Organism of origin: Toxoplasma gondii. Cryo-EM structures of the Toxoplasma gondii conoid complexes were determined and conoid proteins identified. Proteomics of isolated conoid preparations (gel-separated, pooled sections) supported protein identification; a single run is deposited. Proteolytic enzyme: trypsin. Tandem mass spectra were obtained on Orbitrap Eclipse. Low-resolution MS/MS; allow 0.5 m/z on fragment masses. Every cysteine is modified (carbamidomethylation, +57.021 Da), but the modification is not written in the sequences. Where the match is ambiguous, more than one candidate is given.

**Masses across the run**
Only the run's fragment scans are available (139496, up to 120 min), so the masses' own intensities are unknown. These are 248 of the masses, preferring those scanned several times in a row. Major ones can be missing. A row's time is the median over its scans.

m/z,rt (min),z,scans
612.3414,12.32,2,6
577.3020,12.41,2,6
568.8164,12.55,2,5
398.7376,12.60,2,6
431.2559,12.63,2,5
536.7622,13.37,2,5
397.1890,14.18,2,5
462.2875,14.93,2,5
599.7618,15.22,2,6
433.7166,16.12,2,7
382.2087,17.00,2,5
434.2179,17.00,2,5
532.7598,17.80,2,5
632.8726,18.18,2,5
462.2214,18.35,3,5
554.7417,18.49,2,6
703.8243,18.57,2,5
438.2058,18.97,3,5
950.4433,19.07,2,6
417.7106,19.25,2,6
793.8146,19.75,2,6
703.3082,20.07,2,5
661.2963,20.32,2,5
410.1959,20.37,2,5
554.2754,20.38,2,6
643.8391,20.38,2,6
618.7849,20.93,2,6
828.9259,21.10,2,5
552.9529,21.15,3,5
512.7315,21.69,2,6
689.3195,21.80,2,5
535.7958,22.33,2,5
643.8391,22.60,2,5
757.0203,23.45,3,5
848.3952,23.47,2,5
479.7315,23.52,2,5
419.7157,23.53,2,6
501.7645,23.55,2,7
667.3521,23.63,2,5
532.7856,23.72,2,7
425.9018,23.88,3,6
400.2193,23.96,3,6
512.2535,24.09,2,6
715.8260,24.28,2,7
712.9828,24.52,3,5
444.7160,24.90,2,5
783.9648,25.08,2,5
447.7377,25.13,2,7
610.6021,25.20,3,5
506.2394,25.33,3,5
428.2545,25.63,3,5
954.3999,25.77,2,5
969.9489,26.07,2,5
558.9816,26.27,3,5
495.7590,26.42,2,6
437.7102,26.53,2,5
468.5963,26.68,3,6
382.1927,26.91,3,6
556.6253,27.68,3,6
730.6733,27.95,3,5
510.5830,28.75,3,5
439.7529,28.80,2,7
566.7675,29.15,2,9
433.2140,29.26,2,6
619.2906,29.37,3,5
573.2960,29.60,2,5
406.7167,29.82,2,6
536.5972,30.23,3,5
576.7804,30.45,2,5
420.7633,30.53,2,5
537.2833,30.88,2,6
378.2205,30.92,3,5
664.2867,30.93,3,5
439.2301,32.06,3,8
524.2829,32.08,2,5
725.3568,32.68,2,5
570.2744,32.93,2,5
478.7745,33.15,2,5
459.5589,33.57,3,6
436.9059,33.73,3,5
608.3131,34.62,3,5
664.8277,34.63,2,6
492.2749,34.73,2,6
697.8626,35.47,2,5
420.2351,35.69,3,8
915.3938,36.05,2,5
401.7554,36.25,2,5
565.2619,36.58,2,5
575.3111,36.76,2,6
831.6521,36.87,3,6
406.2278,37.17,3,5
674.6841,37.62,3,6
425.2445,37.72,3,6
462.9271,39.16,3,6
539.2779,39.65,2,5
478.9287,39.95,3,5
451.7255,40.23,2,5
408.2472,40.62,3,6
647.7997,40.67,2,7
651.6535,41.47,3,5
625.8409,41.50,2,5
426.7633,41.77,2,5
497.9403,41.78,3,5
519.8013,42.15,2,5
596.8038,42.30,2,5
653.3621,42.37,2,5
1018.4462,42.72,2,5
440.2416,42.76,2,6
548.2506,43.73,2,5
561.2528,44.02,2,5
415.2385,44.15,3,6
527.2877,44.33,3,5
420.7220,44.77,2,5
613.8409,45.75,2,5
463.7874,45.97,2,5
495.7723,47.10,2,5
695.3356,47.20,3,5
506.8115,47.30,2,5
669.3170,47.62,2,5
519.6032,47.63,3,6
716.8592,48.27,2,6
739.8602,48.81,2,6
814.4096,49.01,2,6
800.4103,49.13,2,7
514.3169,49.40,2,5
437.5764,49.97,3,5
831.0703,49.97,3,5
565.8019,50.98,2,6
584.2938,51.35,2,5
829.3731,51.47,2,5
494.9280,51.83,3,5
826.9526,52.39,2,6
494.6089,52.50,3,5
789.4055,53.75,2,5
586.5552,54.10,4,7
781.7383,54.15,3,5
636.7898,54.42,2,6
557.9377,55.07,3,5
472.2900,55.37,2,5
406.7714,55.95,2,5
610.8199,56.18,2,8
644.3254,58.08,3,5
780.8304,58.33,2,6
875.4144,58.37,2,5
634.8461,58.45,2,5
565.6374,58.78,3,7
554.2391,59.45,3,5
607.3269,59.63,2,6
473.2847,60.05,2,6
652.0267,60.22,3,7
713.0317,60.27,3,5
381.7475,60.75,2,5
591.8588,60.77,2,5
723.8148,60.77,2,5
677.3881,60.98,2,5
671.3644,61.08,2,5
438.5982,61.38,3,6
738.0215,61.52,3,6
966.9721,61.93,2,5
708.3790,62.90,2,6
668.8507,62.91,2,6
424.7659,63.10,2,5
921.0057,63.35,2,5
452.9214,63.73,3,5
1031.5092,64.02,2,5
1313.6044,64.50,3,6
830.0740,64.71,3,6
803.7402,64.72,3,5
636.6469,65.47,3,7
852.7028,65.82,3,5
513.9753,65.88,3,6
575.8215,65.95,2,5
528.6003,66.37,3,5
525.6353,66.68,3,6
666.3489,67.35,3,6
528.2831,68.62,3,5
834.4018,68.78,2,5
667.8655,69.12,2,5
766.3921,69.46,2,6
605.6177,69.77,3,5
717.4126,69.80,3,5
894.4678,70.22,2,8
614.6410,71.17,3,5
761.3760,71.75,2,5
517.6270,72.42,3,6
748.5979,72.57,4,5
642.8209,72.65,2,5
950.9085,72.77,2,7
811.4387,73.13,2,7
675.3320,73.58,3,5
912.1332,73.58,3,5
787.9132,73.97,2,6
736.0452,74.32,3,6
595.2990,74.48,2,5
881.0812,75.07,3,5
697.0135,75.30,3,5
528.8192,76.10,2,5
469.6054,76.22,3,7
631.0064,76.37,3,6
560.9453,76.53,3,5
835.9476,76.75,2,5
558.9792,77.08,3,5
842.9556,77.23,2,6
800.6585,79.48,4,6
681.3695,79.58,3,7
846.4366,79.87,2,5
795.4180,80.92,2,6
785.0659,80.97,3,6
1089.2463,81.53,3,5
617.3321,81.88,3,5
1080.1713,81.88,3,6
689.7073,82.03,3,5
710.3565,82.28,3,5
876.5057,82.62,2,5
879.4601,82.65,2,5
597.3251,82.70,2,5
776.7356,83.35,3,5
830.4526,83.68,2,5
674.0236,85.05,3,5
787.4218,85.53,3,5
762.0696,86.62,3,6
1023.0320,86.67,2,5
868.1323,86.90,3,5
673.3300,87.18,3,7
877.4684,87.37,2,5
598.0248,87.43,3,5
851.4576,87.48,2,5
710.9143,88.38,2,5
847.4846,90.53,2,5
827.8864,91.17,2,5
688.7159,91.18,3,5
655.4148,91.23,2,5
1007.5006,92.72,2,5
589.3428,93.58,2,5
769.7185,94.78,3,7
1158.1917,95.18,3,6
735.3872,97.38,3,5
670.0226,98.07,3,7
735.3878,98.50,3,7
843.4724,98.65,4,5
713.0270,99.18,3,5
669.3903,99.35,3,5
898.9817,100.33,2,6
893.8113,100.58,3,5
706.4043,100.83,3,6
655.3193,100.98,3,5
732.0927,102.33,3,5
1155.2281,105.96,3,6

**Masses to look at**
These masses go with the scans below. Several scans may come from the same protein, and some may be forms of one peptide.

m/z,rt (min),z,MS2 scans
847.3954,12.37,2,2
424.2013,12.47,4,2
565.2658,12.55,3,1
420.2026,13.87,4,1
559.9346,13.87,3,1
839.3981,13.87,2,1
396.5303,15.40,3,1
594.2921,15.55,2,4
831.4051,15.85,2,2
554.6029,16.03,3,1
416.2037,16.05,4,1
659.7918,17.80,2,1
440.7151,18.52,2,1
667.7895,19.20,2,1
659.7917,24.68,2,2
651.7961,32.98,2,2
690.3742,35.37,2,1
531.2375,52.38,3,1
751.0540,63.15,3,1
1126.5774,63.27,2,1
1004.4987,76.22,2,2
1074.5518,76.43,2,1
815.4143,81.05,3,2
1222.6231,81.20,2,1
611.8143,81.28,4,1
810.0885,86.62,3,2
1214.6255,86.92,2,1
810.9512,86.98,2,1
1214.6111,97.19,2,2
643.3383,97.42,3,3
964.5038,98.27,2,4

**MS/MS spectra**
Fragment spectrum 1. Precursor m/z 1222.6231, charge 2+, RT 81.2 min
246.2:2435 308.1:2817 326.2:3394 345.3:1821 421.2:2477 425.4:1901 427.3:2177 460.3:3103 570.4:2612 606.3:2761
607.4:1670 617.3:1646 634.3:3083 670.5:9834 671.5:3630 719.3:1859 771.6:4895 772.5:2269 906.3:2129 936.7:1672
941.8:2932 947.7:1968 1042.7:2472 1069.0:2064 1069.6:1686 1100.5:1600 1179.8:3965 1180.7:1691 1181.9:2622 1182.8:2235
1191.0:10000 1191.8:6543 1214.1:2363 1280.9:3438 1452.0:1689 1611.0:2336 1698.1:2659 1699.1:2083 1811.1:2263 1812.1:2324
Marked peaks:
* 246.2 = y2
* 345.3 = y3
* 460.3 = y4
* 670.5 = y6
* 771.6 = y7
* 941.8 = y9
* 1042.7 = y10
* 1179.8 = y11
* 1280.9 = y12
* 1611.0 = y15
* 1698.1 = y16
* 1811.1 = y17
* 906.3 = y17++
* 308.1 = b2
* 421.2 = b3
* 634.3 = b6
* 936.7 = b18++
* 606.3 = a6
* 719.3 = a7
* 671.5 = y6 13C
* 772.5 = y7 13C
* 1180.7 = y11 13C
* 1699.1 = y16 13C
* 1812.1 = y17 13C
Call: CM(+15.99)LGGVLSCGLTHTAVTPLDVVK
Assignment confidence: confident
Source protein: Phosphate carrier, putative (TGME49_278990, A0A125YTR3)

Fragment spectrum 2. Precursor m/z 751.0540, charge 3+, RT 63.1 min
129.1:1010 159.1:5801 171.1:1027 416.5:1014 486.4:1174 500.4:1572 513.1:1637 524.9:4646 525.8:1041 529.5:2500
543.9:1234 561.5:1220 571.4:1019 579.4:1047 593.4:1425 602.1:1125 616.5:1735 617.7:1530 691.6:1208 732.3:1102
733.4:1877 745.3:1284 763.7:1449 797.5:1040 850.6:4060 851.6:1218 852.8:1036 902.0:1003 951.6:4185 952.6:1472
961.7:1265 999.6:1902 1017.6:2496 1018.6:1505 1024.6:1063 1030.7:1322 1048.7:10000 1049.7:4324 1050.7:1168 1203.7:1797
Marked peaks:
* 529.5 = y5
* 616.5 = y6
* 850.6 = y8
* 951.6 = y9
* 1048.7 = y10
* 524.9 = y10++
* 732.3 = y14++
* 691.6 = b6
* 1017.6 = b10
* 1203.7 = b11
* 486.4 = b4-NH3
* 999.6 = b10-H2O
* 500.4 = b10-H2O++
* 593.4 = b11-H2O++
* 159.1 = imm W
* 851.6 = y8 13C
* 952.6 = y9 13C
* 1018.6 = b10 13C
* 1049.7 = y10 13C
Call: VKM(+15.99)QTSPAGTWPTSFSPALTK
Assignment confidence: fairly confident
Source protein: Phosphate carrier, putative (TGME49_278990, A0A125YTR3)

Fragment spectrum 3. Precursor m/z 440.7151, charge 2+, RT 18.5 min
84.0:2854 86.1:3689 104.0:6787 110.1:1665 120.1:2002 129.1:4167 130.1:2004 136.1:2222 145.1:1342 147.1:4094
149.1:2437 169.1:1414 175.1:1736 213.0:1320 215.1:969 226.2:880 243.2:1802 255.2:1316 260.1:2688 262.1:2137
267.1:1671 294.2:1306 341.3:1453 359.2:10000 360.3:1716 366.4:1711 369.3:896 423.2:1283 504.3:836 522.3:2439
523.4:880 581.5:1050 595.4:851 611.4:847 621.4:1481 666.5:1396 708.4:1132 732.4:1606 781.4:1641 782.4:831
Marked peaks:
* 147.1 = y1
* 262.1 = y2
* 621.4 = y5
* 260.1 = b2
* 129.1 = y1-H2O
* 243.2 = b2-NH3
* 341.3 = y3-H2O or b3-H2O
* 359.2 = y3 or b3
* 504.3 = y4-H2O or b4-H2O
* 522.3 = y4 or b4
* 136.1 = imm Y
Call: MQVYPDK
Assignment confidence: confident
Source protein: Phosphate carrier, putative (TGME49_278990, A0A125YTR3)

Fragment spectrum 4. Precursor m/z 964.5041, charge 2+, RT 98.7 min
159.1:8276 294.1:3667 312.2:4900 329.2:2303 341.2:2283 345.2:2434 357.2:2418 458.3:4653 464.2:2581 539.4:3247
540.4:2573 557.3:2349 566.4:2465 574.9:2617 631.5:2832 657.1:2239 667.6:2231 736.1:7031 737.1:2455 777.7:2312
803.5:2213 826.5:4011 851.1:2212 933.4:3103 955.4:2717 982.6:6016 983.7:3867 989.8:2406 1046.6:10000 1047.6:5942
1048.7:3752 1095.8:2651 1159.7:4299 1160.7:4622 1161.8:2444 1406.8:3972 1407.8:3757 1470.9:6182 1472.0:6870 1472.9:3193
Marked peaks:
* 294.1 = y2
* 464.2 = y4
* 826.5 = y7
* 989.8 = y8
* 1046.6 = y9
* 1159.7 = y10
* 1470.9 = y13
* 736.1 = y13++
* 357.2 = b3
* 458.3 = b4
* 777.7 = y14-H2O++
* 329.2 = a3
* 955.4 = precursor-H2O++
* 159.1 = imm W
* 1047.6 = y9 13C
* 1472.0 = y13 13C
Call: LGWTPTLLGYSM(+15.99)QGLFK
Assignment confidence: confident
Source protein: Phosphate carrier, putative (TGME49_278990, A0A125YTR3)

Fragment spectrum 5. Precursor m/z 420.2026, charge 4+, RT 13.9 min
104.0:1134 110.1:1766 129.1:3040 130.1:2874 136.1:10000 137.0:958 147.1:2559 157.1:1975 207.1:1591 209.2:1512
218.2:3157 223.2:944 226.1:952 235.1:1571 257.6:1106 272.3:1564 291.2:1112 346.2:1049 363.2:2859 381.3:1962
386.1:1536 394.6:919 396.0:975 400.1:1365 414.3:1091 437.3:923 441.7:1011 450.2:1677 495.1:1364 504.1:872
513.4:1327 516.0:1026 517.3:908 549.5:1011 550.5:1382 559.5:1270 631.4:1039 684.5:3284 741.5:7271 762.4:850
Marked peaks:
* 147.1 = y1
* 218.2 = y2
* 381.3 = y3
* 631.4 = y5
* 762.4 = y6
* 549.5 = y9++
* 226.1 = b2
* 363.2 = b3
* 291.2 = b5++
* 129.1 = y1-H2O
* 209.2 = b2-NH3
* 346.2 = b3-NH3
* 104.0 = imm M
* 110.1 = imm H
* 136.1 = imm Y
Call: KPHAM(+15.99)PHTMSYYAK
Assignment confidence: fairly confident
Close rivals: KPHAMPHTM(+15.99)SYYAK [doubtful]
Source protein: Phosphate carrier, putative (TGME49_278990, A0A125YTR3)

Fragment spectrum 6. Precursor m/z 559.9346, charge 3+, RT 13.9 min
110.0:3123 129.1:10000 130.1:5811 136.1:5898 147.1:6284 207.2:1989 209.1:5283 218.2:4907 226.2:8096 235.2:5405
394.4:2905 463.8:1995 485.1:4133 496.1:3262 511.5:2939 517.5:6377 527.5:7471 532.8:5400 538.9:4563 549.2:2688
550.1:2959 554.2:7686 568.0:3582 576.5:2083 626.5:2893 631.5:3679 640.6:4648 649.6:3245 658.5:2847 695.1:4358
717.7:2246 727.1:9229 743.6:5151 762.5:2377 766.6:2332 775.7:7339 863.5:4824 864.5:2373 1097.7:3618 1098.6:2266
The same neutral mass as scan 5, in a different charge state and at about the same time. Recurring here: scan 5's b2, y1, y2, y5, y6 and y9++.
Marked peaks:
* 147.1 = y1
* 218.2 = y2
* 631.5 = y5
* 762.5 = y6
* 863.5 = y7
* 1097.7 = y9
* 549.2 = y9++
* 658.5 = y11++
* 727.1 = y12++
* 485.1 = y12+++
* 775.7 = y13++
* 517.5 = y13+++
* 226.2 = b2
* 568.0 = b10++
* 649.6 = b11++
* 129.1 = y1-H2O
* 511.5 = b13+++ or y13-H2O+++
* 766.6 = b13++ or y13-H2O++
* 554.2 = precursor-H2O+++
* 110.0 = imm H
* 136.1 = imm Y
* 864.5 = y7 13C
* 1098.6 = y9 13C
Call: KPHAM(+15.99)PHTMSYYAK
Assignment confidence: confident
Source protein: Phosphate carrier, putative (TGME49_278990, A0A125YTR3)

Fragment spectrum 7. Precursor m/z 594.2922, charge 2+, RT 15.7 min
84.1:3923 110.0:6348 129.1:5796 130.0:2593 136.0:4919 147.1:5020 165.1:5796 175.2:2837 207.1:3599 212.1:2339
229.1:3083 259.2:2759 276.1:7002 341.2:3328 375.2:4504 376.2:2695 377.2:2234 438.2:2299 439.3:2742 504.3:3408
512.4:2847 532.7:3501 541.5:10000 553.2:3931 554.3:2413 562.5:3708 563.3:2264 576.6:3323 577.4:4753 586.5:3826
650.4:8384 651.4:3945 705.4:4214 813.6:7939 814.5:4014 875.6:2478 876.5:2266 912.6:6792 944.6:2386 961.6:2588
Marked peaks:
* 147.1 = y1
* 438.2 = y3
* 553.2 = y4
* 650.4 = y5
* 813.6 = y6
* 912.6 = y7
* 276.1 = b2
* 375.2 = b3
* 129.1 = y1-H2O
* 259.2 = b2-NH3
* 136.0 = imm Y
* 651.4 = y5 13C
* 814.5 = y6 13C
Call: M(+15.99)QVYPDKYK
Assignment confidence: confident
Source protein: Phosphate carrier, putative (TGME49_278990, A0A125YTR3)

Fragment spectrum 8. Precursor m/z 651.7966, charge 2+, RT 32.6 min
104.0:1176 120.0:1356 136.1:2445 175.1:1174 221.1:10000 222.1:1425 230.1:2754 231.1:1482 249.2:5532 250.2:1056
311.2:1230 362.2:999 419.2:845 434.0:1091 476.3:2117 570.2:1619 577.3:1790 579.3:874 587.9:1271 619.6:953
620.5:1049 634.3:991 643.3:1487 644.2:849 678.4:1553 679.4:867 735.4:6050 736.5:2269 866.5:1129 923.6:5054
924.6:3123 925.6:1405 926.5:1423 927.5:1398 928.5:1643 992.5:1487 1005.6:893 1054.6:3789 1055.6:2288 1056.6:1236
Marked peaks:
* 476.3 = y6
* 577.3 = y7
* 678.4 = y8
* 735.4 = y9
* 866.5 = y10
* 434.0 = y10++
* 923.6 = y11
* 1054.6 = y12
* 249.2 = b2
* 221.1 = a2
* 362.2 = b3-H2O or y4
* 419.2 = b4-H2O or y5
* 104.0 = imm M
* 120.0 = imm F
* 679.4 = y8 13C
* 736.5 = y9 13C
* 924.6 = y11 13C
* 1055.6 = y12 13C
Call: TFMGMGTTGGGSAK
Assignment confidence: confident
Source protein: Phosphate carrier, putative (TGME49_278990, A0A125YTR3)

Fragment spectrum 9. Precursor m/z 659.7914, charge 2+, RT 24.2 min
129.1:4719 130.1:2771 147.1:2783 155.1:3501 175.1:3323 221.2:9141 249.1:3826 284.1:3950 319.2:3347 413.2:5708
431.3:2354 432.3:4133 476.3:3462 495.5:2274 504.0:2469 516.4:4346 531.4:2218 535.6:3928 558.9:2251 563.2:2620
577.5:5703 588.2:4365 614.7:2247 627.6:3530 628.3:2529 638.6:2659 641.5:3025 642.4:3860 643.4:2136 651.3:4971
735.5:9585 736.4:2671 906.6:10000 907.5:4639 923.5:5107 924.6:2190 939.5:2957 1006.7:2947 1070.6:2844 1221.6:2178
Against scan 8, the neutral mass is about 15.99 Da heavier. Recurring here: that scan's b2, y6, y7, y9 and y11. Shifted by that mass: scan 8's y12 to 1070.6.
Marked peaks:
* 147.1 = y1
* 476.3 = y6
* 577.5 = y7
* 735.5 = y9
* 923.5 = y11
* 1070.6 = y12
* 249.1 = b2
* 641.5 = b6
* 939.5 = b10-H2O
* 221.2 = a2
* 736.4 = y9 13C
* 924.6 = y11 13C
Call: TFM(+15.99)GMGTTGGGSAK
Assignment confidence: tentative
Close rivals: TFMGM(+15.99)GTTGGGSAK [tentative]
Source protein: Phosphate carrier, putative (TGME49_278990, A0A125YTR3)

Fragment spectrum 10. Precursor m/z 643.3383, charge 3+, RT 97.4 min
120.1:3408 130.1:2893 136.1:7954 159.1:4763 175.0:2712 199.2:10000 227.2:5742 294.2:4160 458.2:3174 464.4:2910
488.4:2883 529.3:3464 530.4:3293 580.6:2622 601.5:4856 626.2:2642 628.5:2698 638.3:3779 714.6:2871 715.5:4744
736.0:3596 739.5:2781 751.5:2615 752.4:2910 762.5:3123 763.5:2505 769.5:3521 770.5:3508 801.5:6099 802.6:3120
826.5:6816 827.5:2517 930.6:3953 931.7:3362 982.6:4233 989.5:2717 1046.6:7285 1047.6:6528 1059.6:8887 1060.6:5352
Same neutral mass as scan 4, at another charge. Shared peaks include that scan's b4, y2, y4, y7, y8, y9 and y13++.
Marked peaks:
* 294.2 = y2
* 464.4 = y4
* 739.5 = y6
* 826.5 = y7
* 989.5 = y8
* 1046.6 = y9
* 580.6 = y10++
* 736.0 = y13++
* 458.2 = b4
* 769.5 = b7
* 130.1 = y1-NH3
* 751.5 = b7-H2O
* 752.4 = b14-H2O++ or b7-NH3
* 120.1 = imm F
* 136.1 = imm Y
* 159.1 = imm W
* 827.5 = y7 13C
Call: LGWTPTLLGYSM(+15.99)QGLFK
Assignment confidence: confident
Source protein: Phosphate carrier, putative (TGME49_278990, A0A125YTR3)

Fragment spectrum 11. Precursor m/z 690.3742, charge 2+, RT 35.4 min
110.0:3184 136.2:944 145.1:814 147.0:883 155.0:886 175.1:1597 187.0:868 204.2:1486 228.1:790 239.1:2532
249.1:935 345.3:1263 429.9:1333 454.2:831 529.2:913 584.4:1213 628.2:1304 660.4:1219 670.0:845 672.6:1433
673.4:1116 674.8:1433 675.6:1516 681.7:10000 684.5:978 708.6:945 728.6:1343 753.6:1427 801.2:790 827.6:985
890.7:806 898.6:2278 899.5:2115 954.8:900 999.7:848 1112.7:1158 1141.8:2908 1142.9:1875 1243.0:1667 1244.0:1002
Marked peaks:
* 175.1 = y1
* 345.3 = y3
* 728.6 = y7
* 827.6 = y8
* 898.6 = y9
* 1141.8 = y11
* 1243.0 = y12
* 239.1 = b2
* 454.2 = a4
* 681.7 = precursor-H2O++
* 1142.9 = y11 13C
* 1244.0 = y12 13C
Call: HTQDAVNGVLLGR
Assignment confidence: confident
Source protein: Family UPF0172 protein (TGME49_249310, S8EVM5)

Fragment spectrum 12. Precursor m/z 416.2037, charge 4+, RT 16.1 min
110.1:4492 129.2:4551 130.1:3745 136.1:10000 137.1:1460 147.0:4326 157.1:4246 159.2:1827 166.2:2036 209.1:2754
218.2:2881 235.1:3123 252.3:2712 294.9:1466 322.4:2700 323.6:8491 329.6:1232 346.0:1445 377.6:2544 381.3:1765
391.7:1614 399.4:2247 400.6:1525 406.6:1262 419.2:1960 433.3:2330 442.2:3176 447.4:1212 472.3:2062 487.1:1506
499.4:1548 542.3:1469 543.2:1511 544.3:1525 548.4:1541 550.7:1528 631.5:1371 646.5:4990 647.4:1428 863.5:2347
Relative to scan 5, the neutral mass is about 16.00 Da lighter. Shared peaks include that scan's y1, y2, y3 and y5.
Marked peaks:
* 147.0 = y1
* 218.2 = y2
* 381.3 = y3
* 544.3 = y4
* 631.5 = y5
* 863.5 = y7
* 400.6 = b7++
* 129.2 = y1-H2O
* 548.4 = b5-NH3
* 110.1 = imm H
* 136.1 = imm Y
Call: KPHAMPHTMSYYAK
Assignment confidence: fairly confident
Source protein: Phosphate carrier, putative (TGME49_278990, A0A125YTR3)

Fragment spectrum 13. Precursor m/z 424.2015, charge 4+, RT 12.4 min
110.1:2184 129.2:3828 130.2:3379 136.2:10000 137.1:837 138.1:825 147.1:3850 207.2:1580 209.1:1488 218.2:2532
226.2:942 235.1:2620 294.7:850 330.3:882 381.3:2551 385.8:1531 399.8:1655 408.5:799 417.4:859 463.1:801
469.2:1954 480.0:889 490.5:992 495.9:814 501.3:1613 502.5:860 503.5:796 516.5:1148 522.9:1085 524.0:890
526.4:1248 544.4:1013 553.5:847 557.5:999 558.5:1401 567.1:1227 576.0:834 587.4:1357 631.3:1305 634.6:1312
Against scan 6, the neutral mass is about 15.99 Da heavier. The peaks in common include scan 6's b2, y1, y2 and y5. Moved by the same mass, divided by the ion's charge: that scan's b10++ to 576.0, y9++ to 557.5.
Marked peaks:
* 147.1 = y1
* 218.2 = y2
* 381.3 = y3
* 544.4 = y4
* 631.3 = y5
* 557.5 = y9++
* 226.2 = b2
* 408.5 = b7++
* 576.0 = b10++
* 129.2 = y1-H2O
* 209.1 = b2-NH3
* 110.1 = imm H
* 136.2 = imm Y
Call: KPHAM(+15.99)PHTM(+15.99)SYYAK
Assignment confidence: confident
Source protein: Phosphate carrier, putative (TGME49_278990, A0A125YTR3)

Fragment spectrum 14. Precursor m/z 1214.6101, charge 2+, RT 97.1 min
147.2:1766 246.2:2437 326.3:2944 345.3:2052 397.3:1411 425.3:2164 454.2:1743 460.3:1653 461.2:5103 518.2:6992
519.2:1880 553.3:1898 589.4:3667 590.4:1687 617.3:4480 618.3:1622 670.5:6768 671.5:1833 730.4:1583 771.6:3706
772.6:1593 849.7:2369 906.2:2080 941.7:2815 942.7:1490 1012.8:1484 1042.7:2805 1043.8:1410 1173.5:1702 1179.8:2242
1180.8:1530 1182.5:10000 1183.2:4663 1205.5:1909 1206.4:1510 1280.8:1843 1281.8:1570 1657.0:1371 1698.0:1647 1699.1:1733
Compared with scan 1, the neutral mass is about 16.03 Da lighter. The peaks in common include scan 1's y6, y7, y9, y10, y11, y12, y16 and y17++.
Marked peaks:
* 147.2 = y1
* 246.2 = y2
* 345.3 = y3
* 460.3 = y4
* 670.5 = y6
* 771.6 = y7
* 941.7 = y9
* 1042.7 = y10
* 1179.8 = y11
* 1280.8 = y12
* 1698.0 = y16
* 849.7 = y16++
* 906.2 = y17++
* 1012.8 = y20++
* 519.2 = b5
* 1205.5 = precursor-H2O++
* 671.5 = y6 13C
* 772.6 = y7 13C
* 942.7 = y9 13C
* 1043.8 = y10 13C
* 1180.8 = y11 13C
* 1281.8 = y12 13C
* 1699.1 = y16 13C
Call: CMLGGVLSCGLTHTAVTPLDVVK
Assignment confidence: fairly confident
Source protein: Phosphate carrier, putative (TGME49_278990, A0A125YTR3)

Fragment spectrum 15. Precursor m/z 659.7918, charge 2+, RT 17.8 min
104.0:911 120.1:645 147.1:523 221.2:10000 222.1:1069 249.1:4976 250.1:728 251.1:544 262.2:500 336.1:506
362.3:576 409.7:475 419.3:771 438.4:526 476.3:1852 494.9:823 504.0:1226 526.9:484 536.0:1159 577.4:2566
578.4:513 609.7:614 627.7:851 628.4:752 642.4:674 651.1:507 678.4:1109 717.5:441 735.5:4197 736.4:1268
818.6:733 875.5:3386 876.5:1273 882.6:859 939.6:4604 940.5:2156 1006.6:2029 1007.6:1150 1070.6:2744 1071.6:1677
Relative to scan 8, the neutral mass is about 15.99 Da heavier. Shared peaks include that scan's b2, y6, y7, y8 and y9. Moved by the same mass: scan 8's y10 to 882.6, y11 to 939.6, y12 to 1070.6.
Marked peaks:
* 147.1 = y1
* 476.3 = y6
* 577.4 = y7
* 678.4 = y8
* 735.5 = y9
* 882.6 = y10
* 939.6 = y11
* 1070.6 = y12
* 536.0 = y12++
* 249.1 = b2
* 717.5 = y9-H2O
* 526.9 = y12-H2O++
* 221.2 = a2
* 651.1 = precursor-H2O++
* 104.0 = imm M
* 120.1 = imm F
* 578.4 = y7 13C
* 736.4 = y9 13C
* 940.5 = y11 13C
* 1071.6 = y12 13C
Call: TFMGM(+15.99)GTTGGGSAK
Assignment confidence: confident
Source protein: Phosphate carrier, putative (TGME49_278990, A0A125YTR3)

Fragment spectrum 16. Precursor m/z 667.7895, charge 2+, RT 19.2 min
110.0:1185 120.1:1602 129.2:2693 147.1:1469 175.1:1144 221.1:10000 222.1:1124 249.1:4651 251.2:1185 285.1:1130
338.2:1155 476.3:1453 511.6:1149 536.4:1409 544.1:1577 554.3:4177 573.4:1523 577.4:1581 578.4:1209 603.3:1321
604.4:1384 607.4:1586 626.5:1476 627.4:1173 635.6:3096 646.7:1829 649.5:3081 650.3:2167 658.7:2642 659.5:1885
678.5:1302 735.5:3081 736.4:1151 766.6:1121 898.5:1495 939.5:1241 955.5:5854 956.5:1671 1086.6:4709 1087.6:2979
Relative to scan 15, this peptide measures about 16.00 Da heavier. Shared peaks include that scan's b2, y1, y6, y7, y8, y9 and y11. Moved by the same mass, divided by the ion's charge: scan 15's y12 to 1086.6, y12++ to 544.1.
Marked peaks:
* 147.1 = y1
* 476.3 = y6
* 577.4 = y7
* 678.5 = y8
* 735.5 = y9
* 939.5 = y11
* 1086.6 = y12
* 544.1 = y12++
* 249.1 = b2
* 129.2 = y1-H2O
* 898.5 = b9-H2O
* 955.5 = b10-H2O
* 221.1 = a2
* 658.7 = precursor-H2O++
* 120.1 = imm F
* 736.4 = y9 13C
* 956.5 = b10-H2O 13C
* 1087.6 = y12 13C
Call: TFM(+15.99)GM(+15.99)GTTGGGSAK
Assignment confidence: confident
Source protein: Phosphate carrier, putative (TGME49_278990, A0A125YTR3)

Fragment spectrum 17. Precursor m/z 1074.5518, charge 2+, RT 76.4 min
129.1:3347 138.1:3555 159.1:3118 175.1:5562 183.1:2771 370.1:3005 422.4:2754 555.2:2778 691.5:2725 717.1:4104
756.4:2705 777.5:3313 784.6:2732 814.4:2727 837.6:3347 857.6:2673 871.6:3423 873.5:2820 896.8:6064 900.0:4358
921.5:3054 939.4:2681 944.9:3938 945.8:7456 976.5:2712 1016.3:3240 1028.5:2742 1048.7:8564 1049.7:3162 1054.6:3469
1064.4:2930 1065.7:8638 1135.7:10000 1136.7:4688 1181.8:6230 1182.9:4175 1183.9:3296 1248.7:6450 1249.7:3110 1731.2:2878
Marked peaks:
* 175.1 = y1
* 777.5 = y7
* 1048.7 = y10
* 1135.7 = y11
* 1248.7 = y12
* 159.1 = b2
* 1065.7 = precursor-H2O++
* 1049.7 = y10 13C
* 1136.7 = y11 13C
* 1249.7 = y12 13C
Call: SAATSPNASLLSPSSPLAFSSR
Assignment confidence: fairly confident
Source protein: Pantoate--beta-alanine ligase (TGME49_265870, S8EZ77)

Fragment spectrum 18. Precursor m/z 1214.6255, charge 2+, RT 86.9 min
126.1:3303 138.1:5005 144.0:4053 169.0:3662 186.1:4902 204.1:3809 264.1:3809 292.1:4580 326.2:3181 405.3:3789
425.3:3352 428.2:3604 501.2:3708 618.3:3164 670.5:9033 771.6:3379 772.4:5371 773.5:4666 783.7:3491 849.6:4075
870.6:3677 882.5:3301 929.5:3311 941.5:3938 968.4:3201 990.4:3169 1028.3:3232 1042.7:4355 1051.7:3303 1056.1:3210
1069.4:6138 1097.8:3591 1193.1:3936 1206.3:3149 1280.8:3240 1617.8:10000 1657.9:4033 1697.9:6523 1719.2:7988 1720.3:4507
The same precursor as scan 14, but 10 min earlier. Shared peaks include that scan's y6, y7, y10, y12, y16 and y16++.
Marked peaks:
* 670.5 = y6
* 771.6 = y7
* 870.6 = y8
* 1042.7 = y10
* 1280.8 = y12
* 1697.9 = y16
* 849.6 = y16++
* 1069.4 = y21++
* 292.1 = b2
* 405.3 = b3
* 618.3 = b6
* 1657.9 = b16
* 264.1 = a2
Call: CMLGGVLSCGLTHTAVTPLDVVK
Assignment confidence: fairly confident
Source protein: Phosphate carrier, putative (TGME49_278990, A0A125YTR3)

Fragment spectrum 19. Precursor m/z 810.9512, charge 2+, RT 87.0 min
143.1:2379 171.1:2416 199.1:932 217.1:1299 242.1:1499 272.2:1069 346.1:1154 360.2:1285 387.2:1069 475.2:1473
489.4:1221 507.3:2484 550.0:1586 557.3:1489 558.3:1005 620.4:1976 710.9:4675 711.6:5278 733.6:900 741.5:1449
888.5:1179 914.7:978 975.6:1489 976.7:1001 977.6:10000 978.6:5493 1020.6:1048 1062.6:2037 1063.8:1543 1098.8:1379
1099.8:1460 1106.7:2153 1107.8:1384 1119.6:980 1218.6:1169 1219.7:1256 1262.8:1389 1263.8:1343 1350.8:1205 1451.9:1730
Marked peaks:
* 557.3 = y5
* 741.5 = y7
* 888.5 = y8
* 975.6 = y9
* 1062.6 = y10
* 733.6 = b8
* 171.1 = b2-H2O
* 242.1 = b3-H2O
* 1262.8 = y12 or b13
* 976.7 = y9 13C
* 1063.8 = y10 13C
Call: STAVSLSSFALPTLAR
Assignment confidence: fairly confident
Source protein: GTPase Der (TGME49_211480, A0A125YXC6)

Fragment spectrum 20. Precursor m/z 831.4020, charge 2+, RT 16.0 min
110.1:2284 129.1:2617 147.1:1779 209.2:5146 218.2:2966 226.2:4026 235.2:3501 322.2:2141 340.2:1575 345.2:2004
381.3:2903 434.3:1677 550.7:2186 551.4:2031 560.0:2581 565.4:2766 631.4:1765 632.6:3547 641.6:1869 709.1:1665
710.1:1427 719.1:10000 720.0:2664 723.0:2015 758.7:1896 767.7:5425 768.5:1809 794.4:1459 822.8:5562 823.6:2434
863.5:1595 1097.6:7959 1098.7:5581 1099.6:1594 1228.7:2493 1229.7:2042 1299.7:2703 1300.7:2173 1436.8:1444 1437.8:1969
Same neutral mass as scan 12, in a different charge state and at about the same time. Recurring here: that scan's y1, y2, y3, y5 and y7.
Marked peaks:
* 147.1 = y1
* 218.2 = y2
* 381.3 = y3
* 631.4 = y5
* 863.5 = y7
* 1097.6 = y9
* 1228.7 = y10
* 1299.7 = y11
* 1436.8 = y12
* 719.1 = y12++
* 767.7 = y13++
* 226.2 = b2
* 434.3 = b4
* 565.4 = b5
* 560.0 = b10++
* 723.0 = b12++
* 129.1 = y1-H2O
* 209.2 = b2-NH3
* 345.2 = b3-H2O
* 641.6 = b11++ or y11-H2O++
* 758.7 = b13++ or y13-H2O++
* 822.8 = precursor-H2O++
* 110.1 = imm H
* 1098.7 = y9 13C
* 1229.7 = y10 13C
* 1300.7 = y11 13C
Call: KPHAMPHTMSYYAK
Assignment confidence: confident
Source protein: Phosphate carrier, putative (TGME49_278990, A0A125YTR3)

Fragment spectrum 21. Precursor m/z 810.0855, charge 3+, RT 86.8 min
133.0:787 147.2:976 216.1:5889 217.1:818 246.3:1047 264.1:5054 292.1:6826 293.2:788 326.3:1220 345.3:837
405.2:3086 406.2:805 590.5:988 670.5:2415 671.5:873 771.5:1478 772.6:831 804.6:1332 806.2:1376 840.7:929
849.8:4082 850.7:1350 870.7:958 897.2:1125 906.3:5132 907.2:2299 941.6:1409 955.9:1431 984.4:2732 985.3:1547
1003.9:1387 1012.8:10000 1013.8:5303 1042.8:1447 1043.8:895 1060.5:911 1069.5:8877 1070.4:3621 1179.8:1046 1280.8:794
The same neutral mass as scan 18, at another charge and at about the same time. The peaks in common include scan 18's b2, b3, y6, y7, y8, y12, y16++ and y21++.
Marked peaks:
* 147.2 = y1
* 246.3 = y2
* 345.3 = y3
* 670.5 = y6
* 771.5 = y7
* 870.7 = y8
* 941.6 = y9
* 1179.8 = y11
* 590.5 = y11++
* 1280.8 = y12
* 806.2 = y15++
* 849.8 = y16++
* 906.3 = y17++
* 955.9 = y18++
* 984.4 = y19++
* 1012.8 = y20++
* 1069.5 = y21++
* 292.1 = b2
* 405.2 = b3
* 840.7 = y16-H2O++
* 897.2 = y17-H2O++
* 133.0 = a1
* 264.1 = a2
* 1042.8 = b20++ or y10
* 406.2 = b3 13C
* 671.5 = y6 13C
* 772.6 = y7 13C
Call: CMLGGVLSCGLTHTAVTPLDVVK
Assignment confidence: confident
Source protein: Phosphate carrier, putative (TGME49_278990, A0A125YTR3)

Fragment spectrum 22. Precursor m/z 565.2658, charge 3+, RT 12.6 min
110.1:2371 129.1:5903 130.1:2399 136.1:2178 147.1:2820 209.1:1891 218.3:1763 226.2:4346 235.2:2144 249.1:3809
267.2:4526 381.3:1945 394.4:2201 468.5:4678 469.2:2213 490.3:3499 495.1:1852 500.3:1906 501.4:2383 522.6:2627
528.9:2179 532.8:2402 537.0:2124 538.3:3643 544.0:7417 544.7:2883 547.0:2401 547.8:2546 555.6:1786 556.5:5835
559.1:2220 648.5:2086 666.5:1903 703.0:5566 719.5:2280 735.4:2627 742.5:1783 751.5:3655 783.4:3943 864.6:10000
Same neutral mass as scan 13, in a different charge state and at about the same time. Recurring here: that scan's b2, y1, y2, y3 and y4.
Marked peaks:
* 147.1 = y1
* 218.3 = y2
* 381.3 = y3
* 544.0 = y4
* 666.5 = y11++
* 490.3 = y12+++
* 783.4 = y13++
* 226.2 = b2
* 129.1 = y1-H2O
* 648.5 = b11-H2O++
* 110.1 = imm H
* 136.1 = imm Y
Call: KPHAM(+15.99)PHTM(+15.99)SYYAK
Assignment confidence: confident
Source protein: Phosphate carrier, putative (TGME49_278990, A0A125YTR3)

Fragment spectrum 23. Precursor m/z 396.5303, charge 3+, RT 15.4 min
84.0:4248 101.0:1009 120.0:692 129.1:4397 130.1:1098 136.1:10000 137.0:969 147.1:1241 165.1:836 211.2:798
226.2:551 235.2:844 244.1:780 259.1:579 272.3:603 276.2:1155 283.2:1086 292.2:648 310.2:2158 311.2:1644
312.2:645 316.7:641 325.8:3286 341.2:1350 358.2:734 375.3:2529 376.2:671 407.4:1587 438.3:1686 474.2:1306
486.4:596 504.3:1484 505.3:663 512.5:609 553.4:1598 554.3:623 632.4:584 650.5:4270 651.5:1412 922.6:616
Same neutral mass as scan 7, at another charge and at about the same time. Shared peaks include that scan's b2, b3, y1, y3, y4 and y5.
Marked peaks:
* 147.1 = y1
* 310.2 = y2
* 438.3 = y3
* 553.4 = y4
* 650.5 = y5
* 325.8 = y5++
* 407.4 = y6++
* 276.2 = b2
* 375.3 = b3
* 129.1 = y1-H2O
* 292.2 = y2-H2O
* 632.4 = y5-H2O
* 316.7 = y5-H2O++
* 259.1 = b2-NH3
* 358.2 = b3-NH3
* 120.0 = a1
* 136.1 = imm Y
* 376.2 = b3 13C
* 554.3 = y4 13C
* 651.5 = y5 13C
Call: M(+15.99)QVYPDKYK
Assignment confidence: confident
Source protein: Phosphate carrier, putative (TGME49_278990, A0A125YTR3)

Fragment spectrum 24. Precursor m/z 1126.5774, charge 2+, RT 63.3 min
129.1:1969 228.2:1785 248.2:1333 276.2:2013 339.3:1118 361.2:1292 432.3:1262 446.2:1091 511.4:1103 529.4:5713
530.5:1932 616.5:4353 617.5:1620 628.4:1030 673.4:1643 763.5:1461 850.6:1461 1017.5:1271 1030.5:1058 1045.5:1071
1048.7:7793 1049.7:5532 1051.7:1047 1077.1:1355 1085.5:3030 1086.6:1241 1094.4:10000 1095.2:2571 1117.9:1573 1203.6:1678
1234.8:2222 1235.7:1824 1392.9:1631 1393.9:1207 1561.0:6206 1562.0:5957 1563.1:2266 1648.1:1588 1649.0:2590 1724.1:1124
Marked peaks:
* 248.2 = y2
* 361.2 = y3
* 432.3 = y4
* 529.4 = y5
* 616.5 = y6
* 763.5 = y7
* 850.6 = y8
* 1048.7 = y10
* 1234.8 = y11
* 1392.9 = y13
* 1561.0 = y15
* 1648.1 = y16
* 228.2 = b2
* 1017.5 = b10
* 1203.6 = b11
* 129.1 = y1-H2O
* 511.4 = y5-H2O
* 673.4 = b6-H2O
* 530.5 = y5 13C
* 617.5 = y6 13C
* 1049.7 = y10 13C
* 1235.7 = y11 13C
* 1393.9 = y13 13C
* 1562.0 = y15 13C
Call: VKM(+15.99)QTSPAGTWPTSFSPALTK picked at isotope +1
Assignment confidence: confident
Source protein: Phosphate carrier, putative (TGME49_278990, A0A125YTR3)

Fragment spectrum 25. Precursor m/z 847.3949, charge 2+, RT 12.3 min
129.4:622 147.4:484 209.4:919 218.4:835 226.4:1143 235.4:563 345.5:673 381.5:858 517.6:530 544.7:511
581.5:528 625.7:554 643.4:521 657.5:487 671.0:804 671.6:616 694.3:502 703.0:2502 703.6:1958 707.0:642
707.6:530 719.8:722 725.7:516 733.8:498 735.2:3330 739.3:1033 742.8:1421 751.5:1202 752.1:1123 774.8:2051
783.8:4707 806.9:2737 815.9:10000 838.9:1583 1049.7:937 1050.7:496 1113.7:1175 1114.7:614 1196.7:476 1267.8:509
Same neutral mass as scan 22, in a different charge state and at about the same time. Recurring here: scan 22's b2, y1, y2, y3 and y13++.
Marked peaks:
* 147.4 = y1
* 218.4 = y2
* 381.5 = y3
* 544.7 = y4
* 1113.7 = y9
* 735.2 = y12++
* 783.8 = y13++
* 226.4 = b2
* 581.5 = b5
* 815.9 = b7
* 739.3 = b12++
* 129.4 = y1-H2O
* 209.4 = b2-NH3
* 345.5 = b3-H2O
* 774.8 = b13++ or y13-H2O++
* 838.9 = precursor-H2O++
* 1114.7 = y9 13C
Call: KPHAM(+15.99)PHTM(+15.99)SYYAK
Assignment confidence: confident
Source protein: Phosphate carrier, putative (TGME49_278990, A0A125YTR3)

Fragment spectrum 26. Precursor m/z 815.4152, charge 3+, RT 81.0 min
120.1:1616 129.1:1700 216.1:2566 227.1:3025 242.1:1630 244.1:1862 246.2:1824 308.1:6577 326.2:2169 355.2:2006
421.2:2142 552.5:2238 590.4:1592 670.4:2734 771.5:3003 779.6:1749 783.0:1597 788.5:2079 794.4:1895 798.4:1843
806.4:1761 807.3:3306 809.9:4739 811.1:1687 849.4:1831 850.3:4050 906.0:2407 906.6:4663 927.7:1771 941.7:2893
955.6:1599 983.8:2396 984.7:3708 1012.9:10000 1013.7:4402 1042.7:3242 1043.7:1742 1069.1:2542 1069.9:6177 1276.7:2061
Same neutral mass as scan 1, at another charge and at about the same time. Recurring here: that scan's b2, b3, y2, y6, y7, y9, y10 and y17++.
Marked peaks:
* 246.2 = y2
* 670.4 = y6
* 771.5 = y7
* 941.7 = y9
* 1042.7 = y10
* 590.4 = y11++
* 849.4 = y16++
* 906.0 = y17++
* 955.6 = y18++
* 1012.9 = y20++
* 1069.1 = y21++
* 308.1 = b2
* 421.2 = b3
* 129.1 = y1-H2O
* 927.7 = b18-H2O++
* 1043.7 = y10 13C
Call: CM(+15.99)LGGVLSCGLTHTAVTPLDVVK
Assignment confidence: confident
Source protein: Phosphate carrier, putative (TGME49_278990, A0A125YTR3)

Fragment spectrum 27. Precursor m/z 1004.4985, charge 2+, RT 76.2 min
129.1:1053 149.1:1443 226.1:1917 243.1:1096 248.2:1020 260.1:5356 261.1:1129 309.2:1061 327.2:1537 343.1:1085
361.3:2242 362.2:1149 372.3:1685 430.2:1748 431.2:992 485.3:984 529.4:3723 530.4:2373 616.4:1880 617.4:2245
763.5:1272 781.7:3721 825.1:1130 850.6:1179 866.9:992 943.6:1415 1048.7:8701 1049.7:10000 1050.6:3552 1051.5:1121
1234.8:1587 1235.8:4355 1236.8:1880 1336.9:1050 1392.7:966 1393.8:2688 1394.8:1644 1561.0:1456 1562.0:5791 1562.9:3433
Relative to scan 2, this peptide measures about 243.16 Da lighter. Recurring here: that scan's y5, y8 and y10.
Marked peaks:
* 248.2 = y2
* 529.4 = y5
* 763.5 = y7
* 850.6 = y8
* 1048.7 = y10
* 1234.8 = y11
* 1561.0 = y15
* 260.1 = b2
* 129.1 = y1-H2O
* 243.1 = b2-NH3
* 343.1 = b3-H2O
* 430.2 = b4-H2O
* 943.6 = b9-NH3
* 361.3 = b3 or y3
* 616.4 = b6 or y6
* 1392.7 = b13 or y13
Call: MQTSPAGTWPTSFSPALTK
Assignment confidence: confident
Source protein: Phosphate carrier, putative (TGME49_278990, A0A125YTR3)

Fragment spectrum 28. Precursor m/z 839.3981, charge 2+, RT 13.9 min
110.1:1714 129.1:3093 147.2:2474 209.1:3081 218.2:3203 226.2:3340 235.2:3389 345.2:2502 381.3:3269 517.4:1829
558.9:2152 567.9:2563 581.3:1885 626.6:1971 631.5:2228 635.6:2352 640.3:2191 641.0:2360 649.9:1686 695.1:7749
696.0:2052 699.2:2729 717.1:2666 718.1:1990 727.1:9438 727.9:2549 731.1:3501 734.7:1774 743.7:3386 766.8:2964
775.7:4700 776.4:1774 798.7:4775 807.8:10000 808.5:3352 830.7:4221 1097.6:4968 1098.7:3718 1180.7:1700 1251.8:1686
The same neutral mass as scan 6, at another charge and at about the same time. Recurring here: scan 6's b2, b10++, y1, y2, y5, y9, y12++ and y13++.
Marked peaks:
* 147.2 = y1
* 218.2 = y2
* 381.3 = y3
* 631.5 = y5
* 1097.6 = y9
* 727.1 = y12++
* 775.7 = y13++
* 226.2 = b2
* 581.3 = b5
* 567.9 = b10++
* 731.1 = b12++
* 129.1 = y1-H2O
* 209.1 = b2-NH3
* 345.2 = b3-H2O
* 830.7 = precursor-H2O++
* 110.1 = imm H
* 1098.7 = y9 13C
Call: KPHAM(+15.99)PHTMSYYAK
Assignment confidence: confident
Source protein: Phosphate carrier, putative (TGME49_278990, A0A125YTR3)

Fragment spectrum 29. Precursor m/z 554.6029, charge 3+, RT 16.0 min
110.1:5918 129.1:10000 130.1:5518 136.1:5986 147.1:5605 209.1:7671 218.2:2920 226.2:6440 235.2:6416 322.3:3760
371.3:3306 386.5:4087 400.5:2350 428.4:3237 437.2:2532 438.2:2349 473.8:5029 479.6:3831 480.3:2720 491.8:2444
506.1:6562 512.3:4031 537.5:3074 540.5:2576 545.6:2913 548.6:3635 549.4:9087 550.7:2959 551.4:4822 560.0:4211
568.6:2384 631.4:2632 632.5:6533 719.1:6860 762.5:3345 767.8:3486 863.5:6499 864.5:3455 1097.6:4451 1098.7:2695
The same neutral mass as scan 12, in a different charge state and at about the same time. Shared peaks include scan 12's b7++, y1, y2, y5 and y7.
Marked peaks:
* 147.1 = y1
* 218.2 = y2
* 631.4 = y5
* 762.5 = y6
* 863.5 = y7
* 1097.6 = y9
* 549.4 = y9++
* 719.1 = y12++
* 767.8 = y13++
* 512.3 = y13+++
* 226.2 = b2
* 400.5 = b7++
* 560.0 = b10++
* 129.1 = y1-H2O
* 491.8 = y8-H2O++
* 540.5 = y9-H2O++
* 632.5 = b11-H2O++
* 110.1 = imm H
* 136.1 = imm Y
* 864.5 = y7 13C
* 1098.7 = y9 13C
Call: KPHAMPHTMSYYAK
Assignment confidence: confident
Source protein: Phosphate carrier, putative (TGME49_278990, A0A125YTR3)

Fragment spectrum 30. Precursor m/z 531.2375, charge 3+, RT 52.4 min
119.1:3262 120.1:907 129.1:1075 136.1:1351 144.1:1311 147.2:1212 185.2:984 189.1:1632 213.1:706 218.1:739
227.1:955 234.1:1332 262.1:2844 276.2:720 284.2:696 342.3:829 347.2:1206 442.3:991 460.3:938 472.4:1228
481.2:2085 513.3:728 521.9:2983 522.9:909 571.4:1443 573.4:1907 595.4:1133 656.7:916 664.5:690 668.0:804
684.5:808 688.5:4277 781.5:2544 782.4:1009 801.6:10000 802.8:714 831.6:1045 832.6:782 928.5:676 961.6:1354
Marked peaks:
* 147.2 = y1
* 218.1 = y2
* 595.4 = y5
* 781.5 = y7
* 928.5 = y8
* 688.5 = y12++
* 276.2 = b5++
* 664.5 = b6
* 129.1 = y1-H2O
* 189.1 = a2
* 136.1 = imm Y
* 782.4 = y7 13C
Call: DTYGNLM(+15.99)GEEFTAK
Assignment confidence: confident
Source protein: Phosphate carrier, putative (TGME49_278990, A0A125YTR3)

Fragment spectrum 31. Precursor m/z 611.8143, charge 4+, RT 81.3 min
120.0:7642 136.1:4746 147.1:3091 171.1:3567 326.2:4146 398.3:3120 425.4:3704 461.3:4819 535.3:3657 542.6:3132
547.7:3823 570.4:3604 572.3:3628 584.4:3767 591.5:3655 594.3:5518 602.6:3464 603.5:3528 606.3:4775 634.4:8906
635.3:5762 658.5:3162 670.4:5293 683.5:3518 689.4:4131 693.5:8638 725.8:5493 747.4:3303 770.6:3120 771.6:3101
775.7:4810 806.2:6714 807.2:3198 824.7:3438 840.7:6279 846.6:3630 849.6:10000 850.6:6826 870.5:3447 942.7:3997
Compared with scan 18, the neutral mass is about 15.99 Da heavier. The peaks in common include that scan's y6, y8 and y16++. Shifted by that mass: that scan's b6 to 634.4.
Marked peaks:
* 147.1 = y1
* 670.4 = y6
* 870.5 = y8
* 725.8 = y14++
* 806.2 = y15++
* 849.6 = y16++
* 535.3 = b5
* 634.4 = b6
* 747.4 = b7
Call: CM(+15.99)LGGVLSCGLTHTAVTPLDVVK
Assignment confidence: fairly confident
Source protein: Phosphate carrier, putative (TGME49_278990, A0A125YTR3)

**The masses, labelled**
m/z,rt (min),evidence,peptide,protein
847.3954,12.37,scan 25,KPHAM(+15.99)PHTM(+15.99)SYYAK,"Phosphate carrier, putative (A0A125YTR3)"
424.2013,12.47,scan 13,KPHAM(+15.99)PHTM(+15.99)SYYAK,"Phosphate carrier, putative (A0A125YTR3)"
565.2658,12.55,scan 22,KPHAM(+15.99)PHTM(+15.99)SYYAK,"Phosphate carrier, putative (A0A125YTR3)"
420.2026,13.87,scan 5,KPHAM(+15.99)PHTMSYYAK (site uncertain),"Phosphate carrier, putative (A0A125YTR3)"
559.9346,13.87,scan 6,KPHAM(+15.99)PHTMSYYAK,"Phosphate carrier, putative (A0A125YTR3)"
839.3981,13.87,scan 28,KPHAM(+15.99)PHTMSYYAK,"Phosphate carrier, putative (A0A125YTR3)"
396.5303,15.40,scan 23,M(+15.99)QVYPDKYK,"Phosphate carrier, putative (A0A125YTR3)"
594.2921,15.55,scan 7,M(+15.99)QVYPDKYK,"Phosphate carrier, putative (A0A125YTR3)"
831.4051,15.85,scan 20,KPHAMPHTMSYYAK,"Phosphate carrier, putative (A0A125YTR3)"
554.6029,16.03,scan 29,KPHAMPHTMSYYAK,"Phosphate carrier, putative (A0A125YTR3)"
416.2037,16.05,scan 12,KPHAMPHTMSYYAK,"Phosphate carrier, putative (A0A125YTR3)"
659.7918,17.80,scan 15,TFMGM(+15.99)GTTGGGSAK,"Phosphate carrier, putative (A0A125YTR3)"
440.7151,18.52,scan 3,MQVYPDK,"Phosphate carrier, putative (A0A125YTR3)"
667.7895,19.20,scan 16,TFM(+15.99)GM(+15.99)GTTGGGSAK,"Phosphate carrier, putative (A0A125YTR3)"
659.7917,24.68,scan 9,TFM(+15.99)GMGTTGGGSAK (site uncertain),"Phosphate carrier, putative (A0A125YTR3)"
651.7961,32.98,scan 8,TFMGMGTTGGGSAK,"Phosphate carrier, putative (A0A125YTR3)"
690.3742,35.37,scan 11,HTQDAVNGVLLGR,Family UPF0172 protein (S8EVM5)
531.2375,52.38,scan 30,DTYGNLM(+15.99)GEEFTAK,"Phosphate carrier, putative (A0A125YTR3)"
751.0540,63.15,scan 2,VKM(+15.99)QTSPAGTWPTSFSPALTK,"Phosphate carrier, putative (A0A125YTR3)"
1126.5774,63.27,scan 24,VKM(+15.99)QTSPAGTWPTSFSPALTK picked at isotope +1,"Phosphate carrier, putative (A0A125YTR3)"
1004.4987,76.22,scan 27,MQTSPAGTWPTSFSPALTK,"Phosphate carrier, putative (A0A125YTR3)"
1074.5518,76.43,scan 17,SAATSPNASLLSPSSPLAFSSR,Pantoate--beta-alanine ligase (S8EZ77)
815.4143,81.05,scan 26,CM(+15.99)LGGVLSCGLTHTAVTPLDVVK,"Phosphate carrier, putative (A0A125YTR3)"
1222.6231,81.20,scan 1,CM(+15.99)LGGVLSCGLTHTAVTPLDVVK,"Phosphate carrier, putative (A0A125YTR3)"
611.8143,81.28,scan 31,CM(+15.99)LGGVLSCGLTHTAVTPLDVVK,"Phosphate carrier, putative (A0A125YTR3)"
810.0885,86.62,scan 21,CMLGGVLSCGLTHTAVTPLDVVK,"Phosphate carrier, putative (A0A125YTR3)"
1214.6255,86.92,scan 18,CMLGGVLSCGLTHTAVTPLDVVK,"Phosphate carrier, putative (A0A125YTR3)"
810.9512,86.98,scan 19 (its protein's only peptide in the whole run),STAVSLSSFALPTLAR,GTPase Der (A0A125YXC6) (rests on one peptide)
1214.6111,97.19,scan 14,CMLGGVLSCGLTHTAVTPLDVVK,"Phosphate carrier, putative (A0A125YTR3)"
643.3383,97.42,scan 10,LGWTPTLLGYSM(+15.99)QGLFK,"Phosphate carrier, putative (A0A125YTR3)"
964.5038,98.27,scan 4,LGWTPTLLGYSM(+15.99)QGLFK,"Phosphate carrier, putative (A0A125YTR3)"

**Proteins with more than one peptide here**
- Scans 1, 2, 3, 4, 5, 6, 7, 8, 9, 10, 12, 13, 14, 15, 16, 18, 20, 21, 22, 23, 24, 25, 26, 27, 28, 29, 30 and 31: 9 peptides of Phosphate carrier, putative (TGME49_278990, A0A125YTR3). These scans cover residues 175-211, 214-222, 242-258, 267-280, 309-329 and 465-478 of its 479 residues.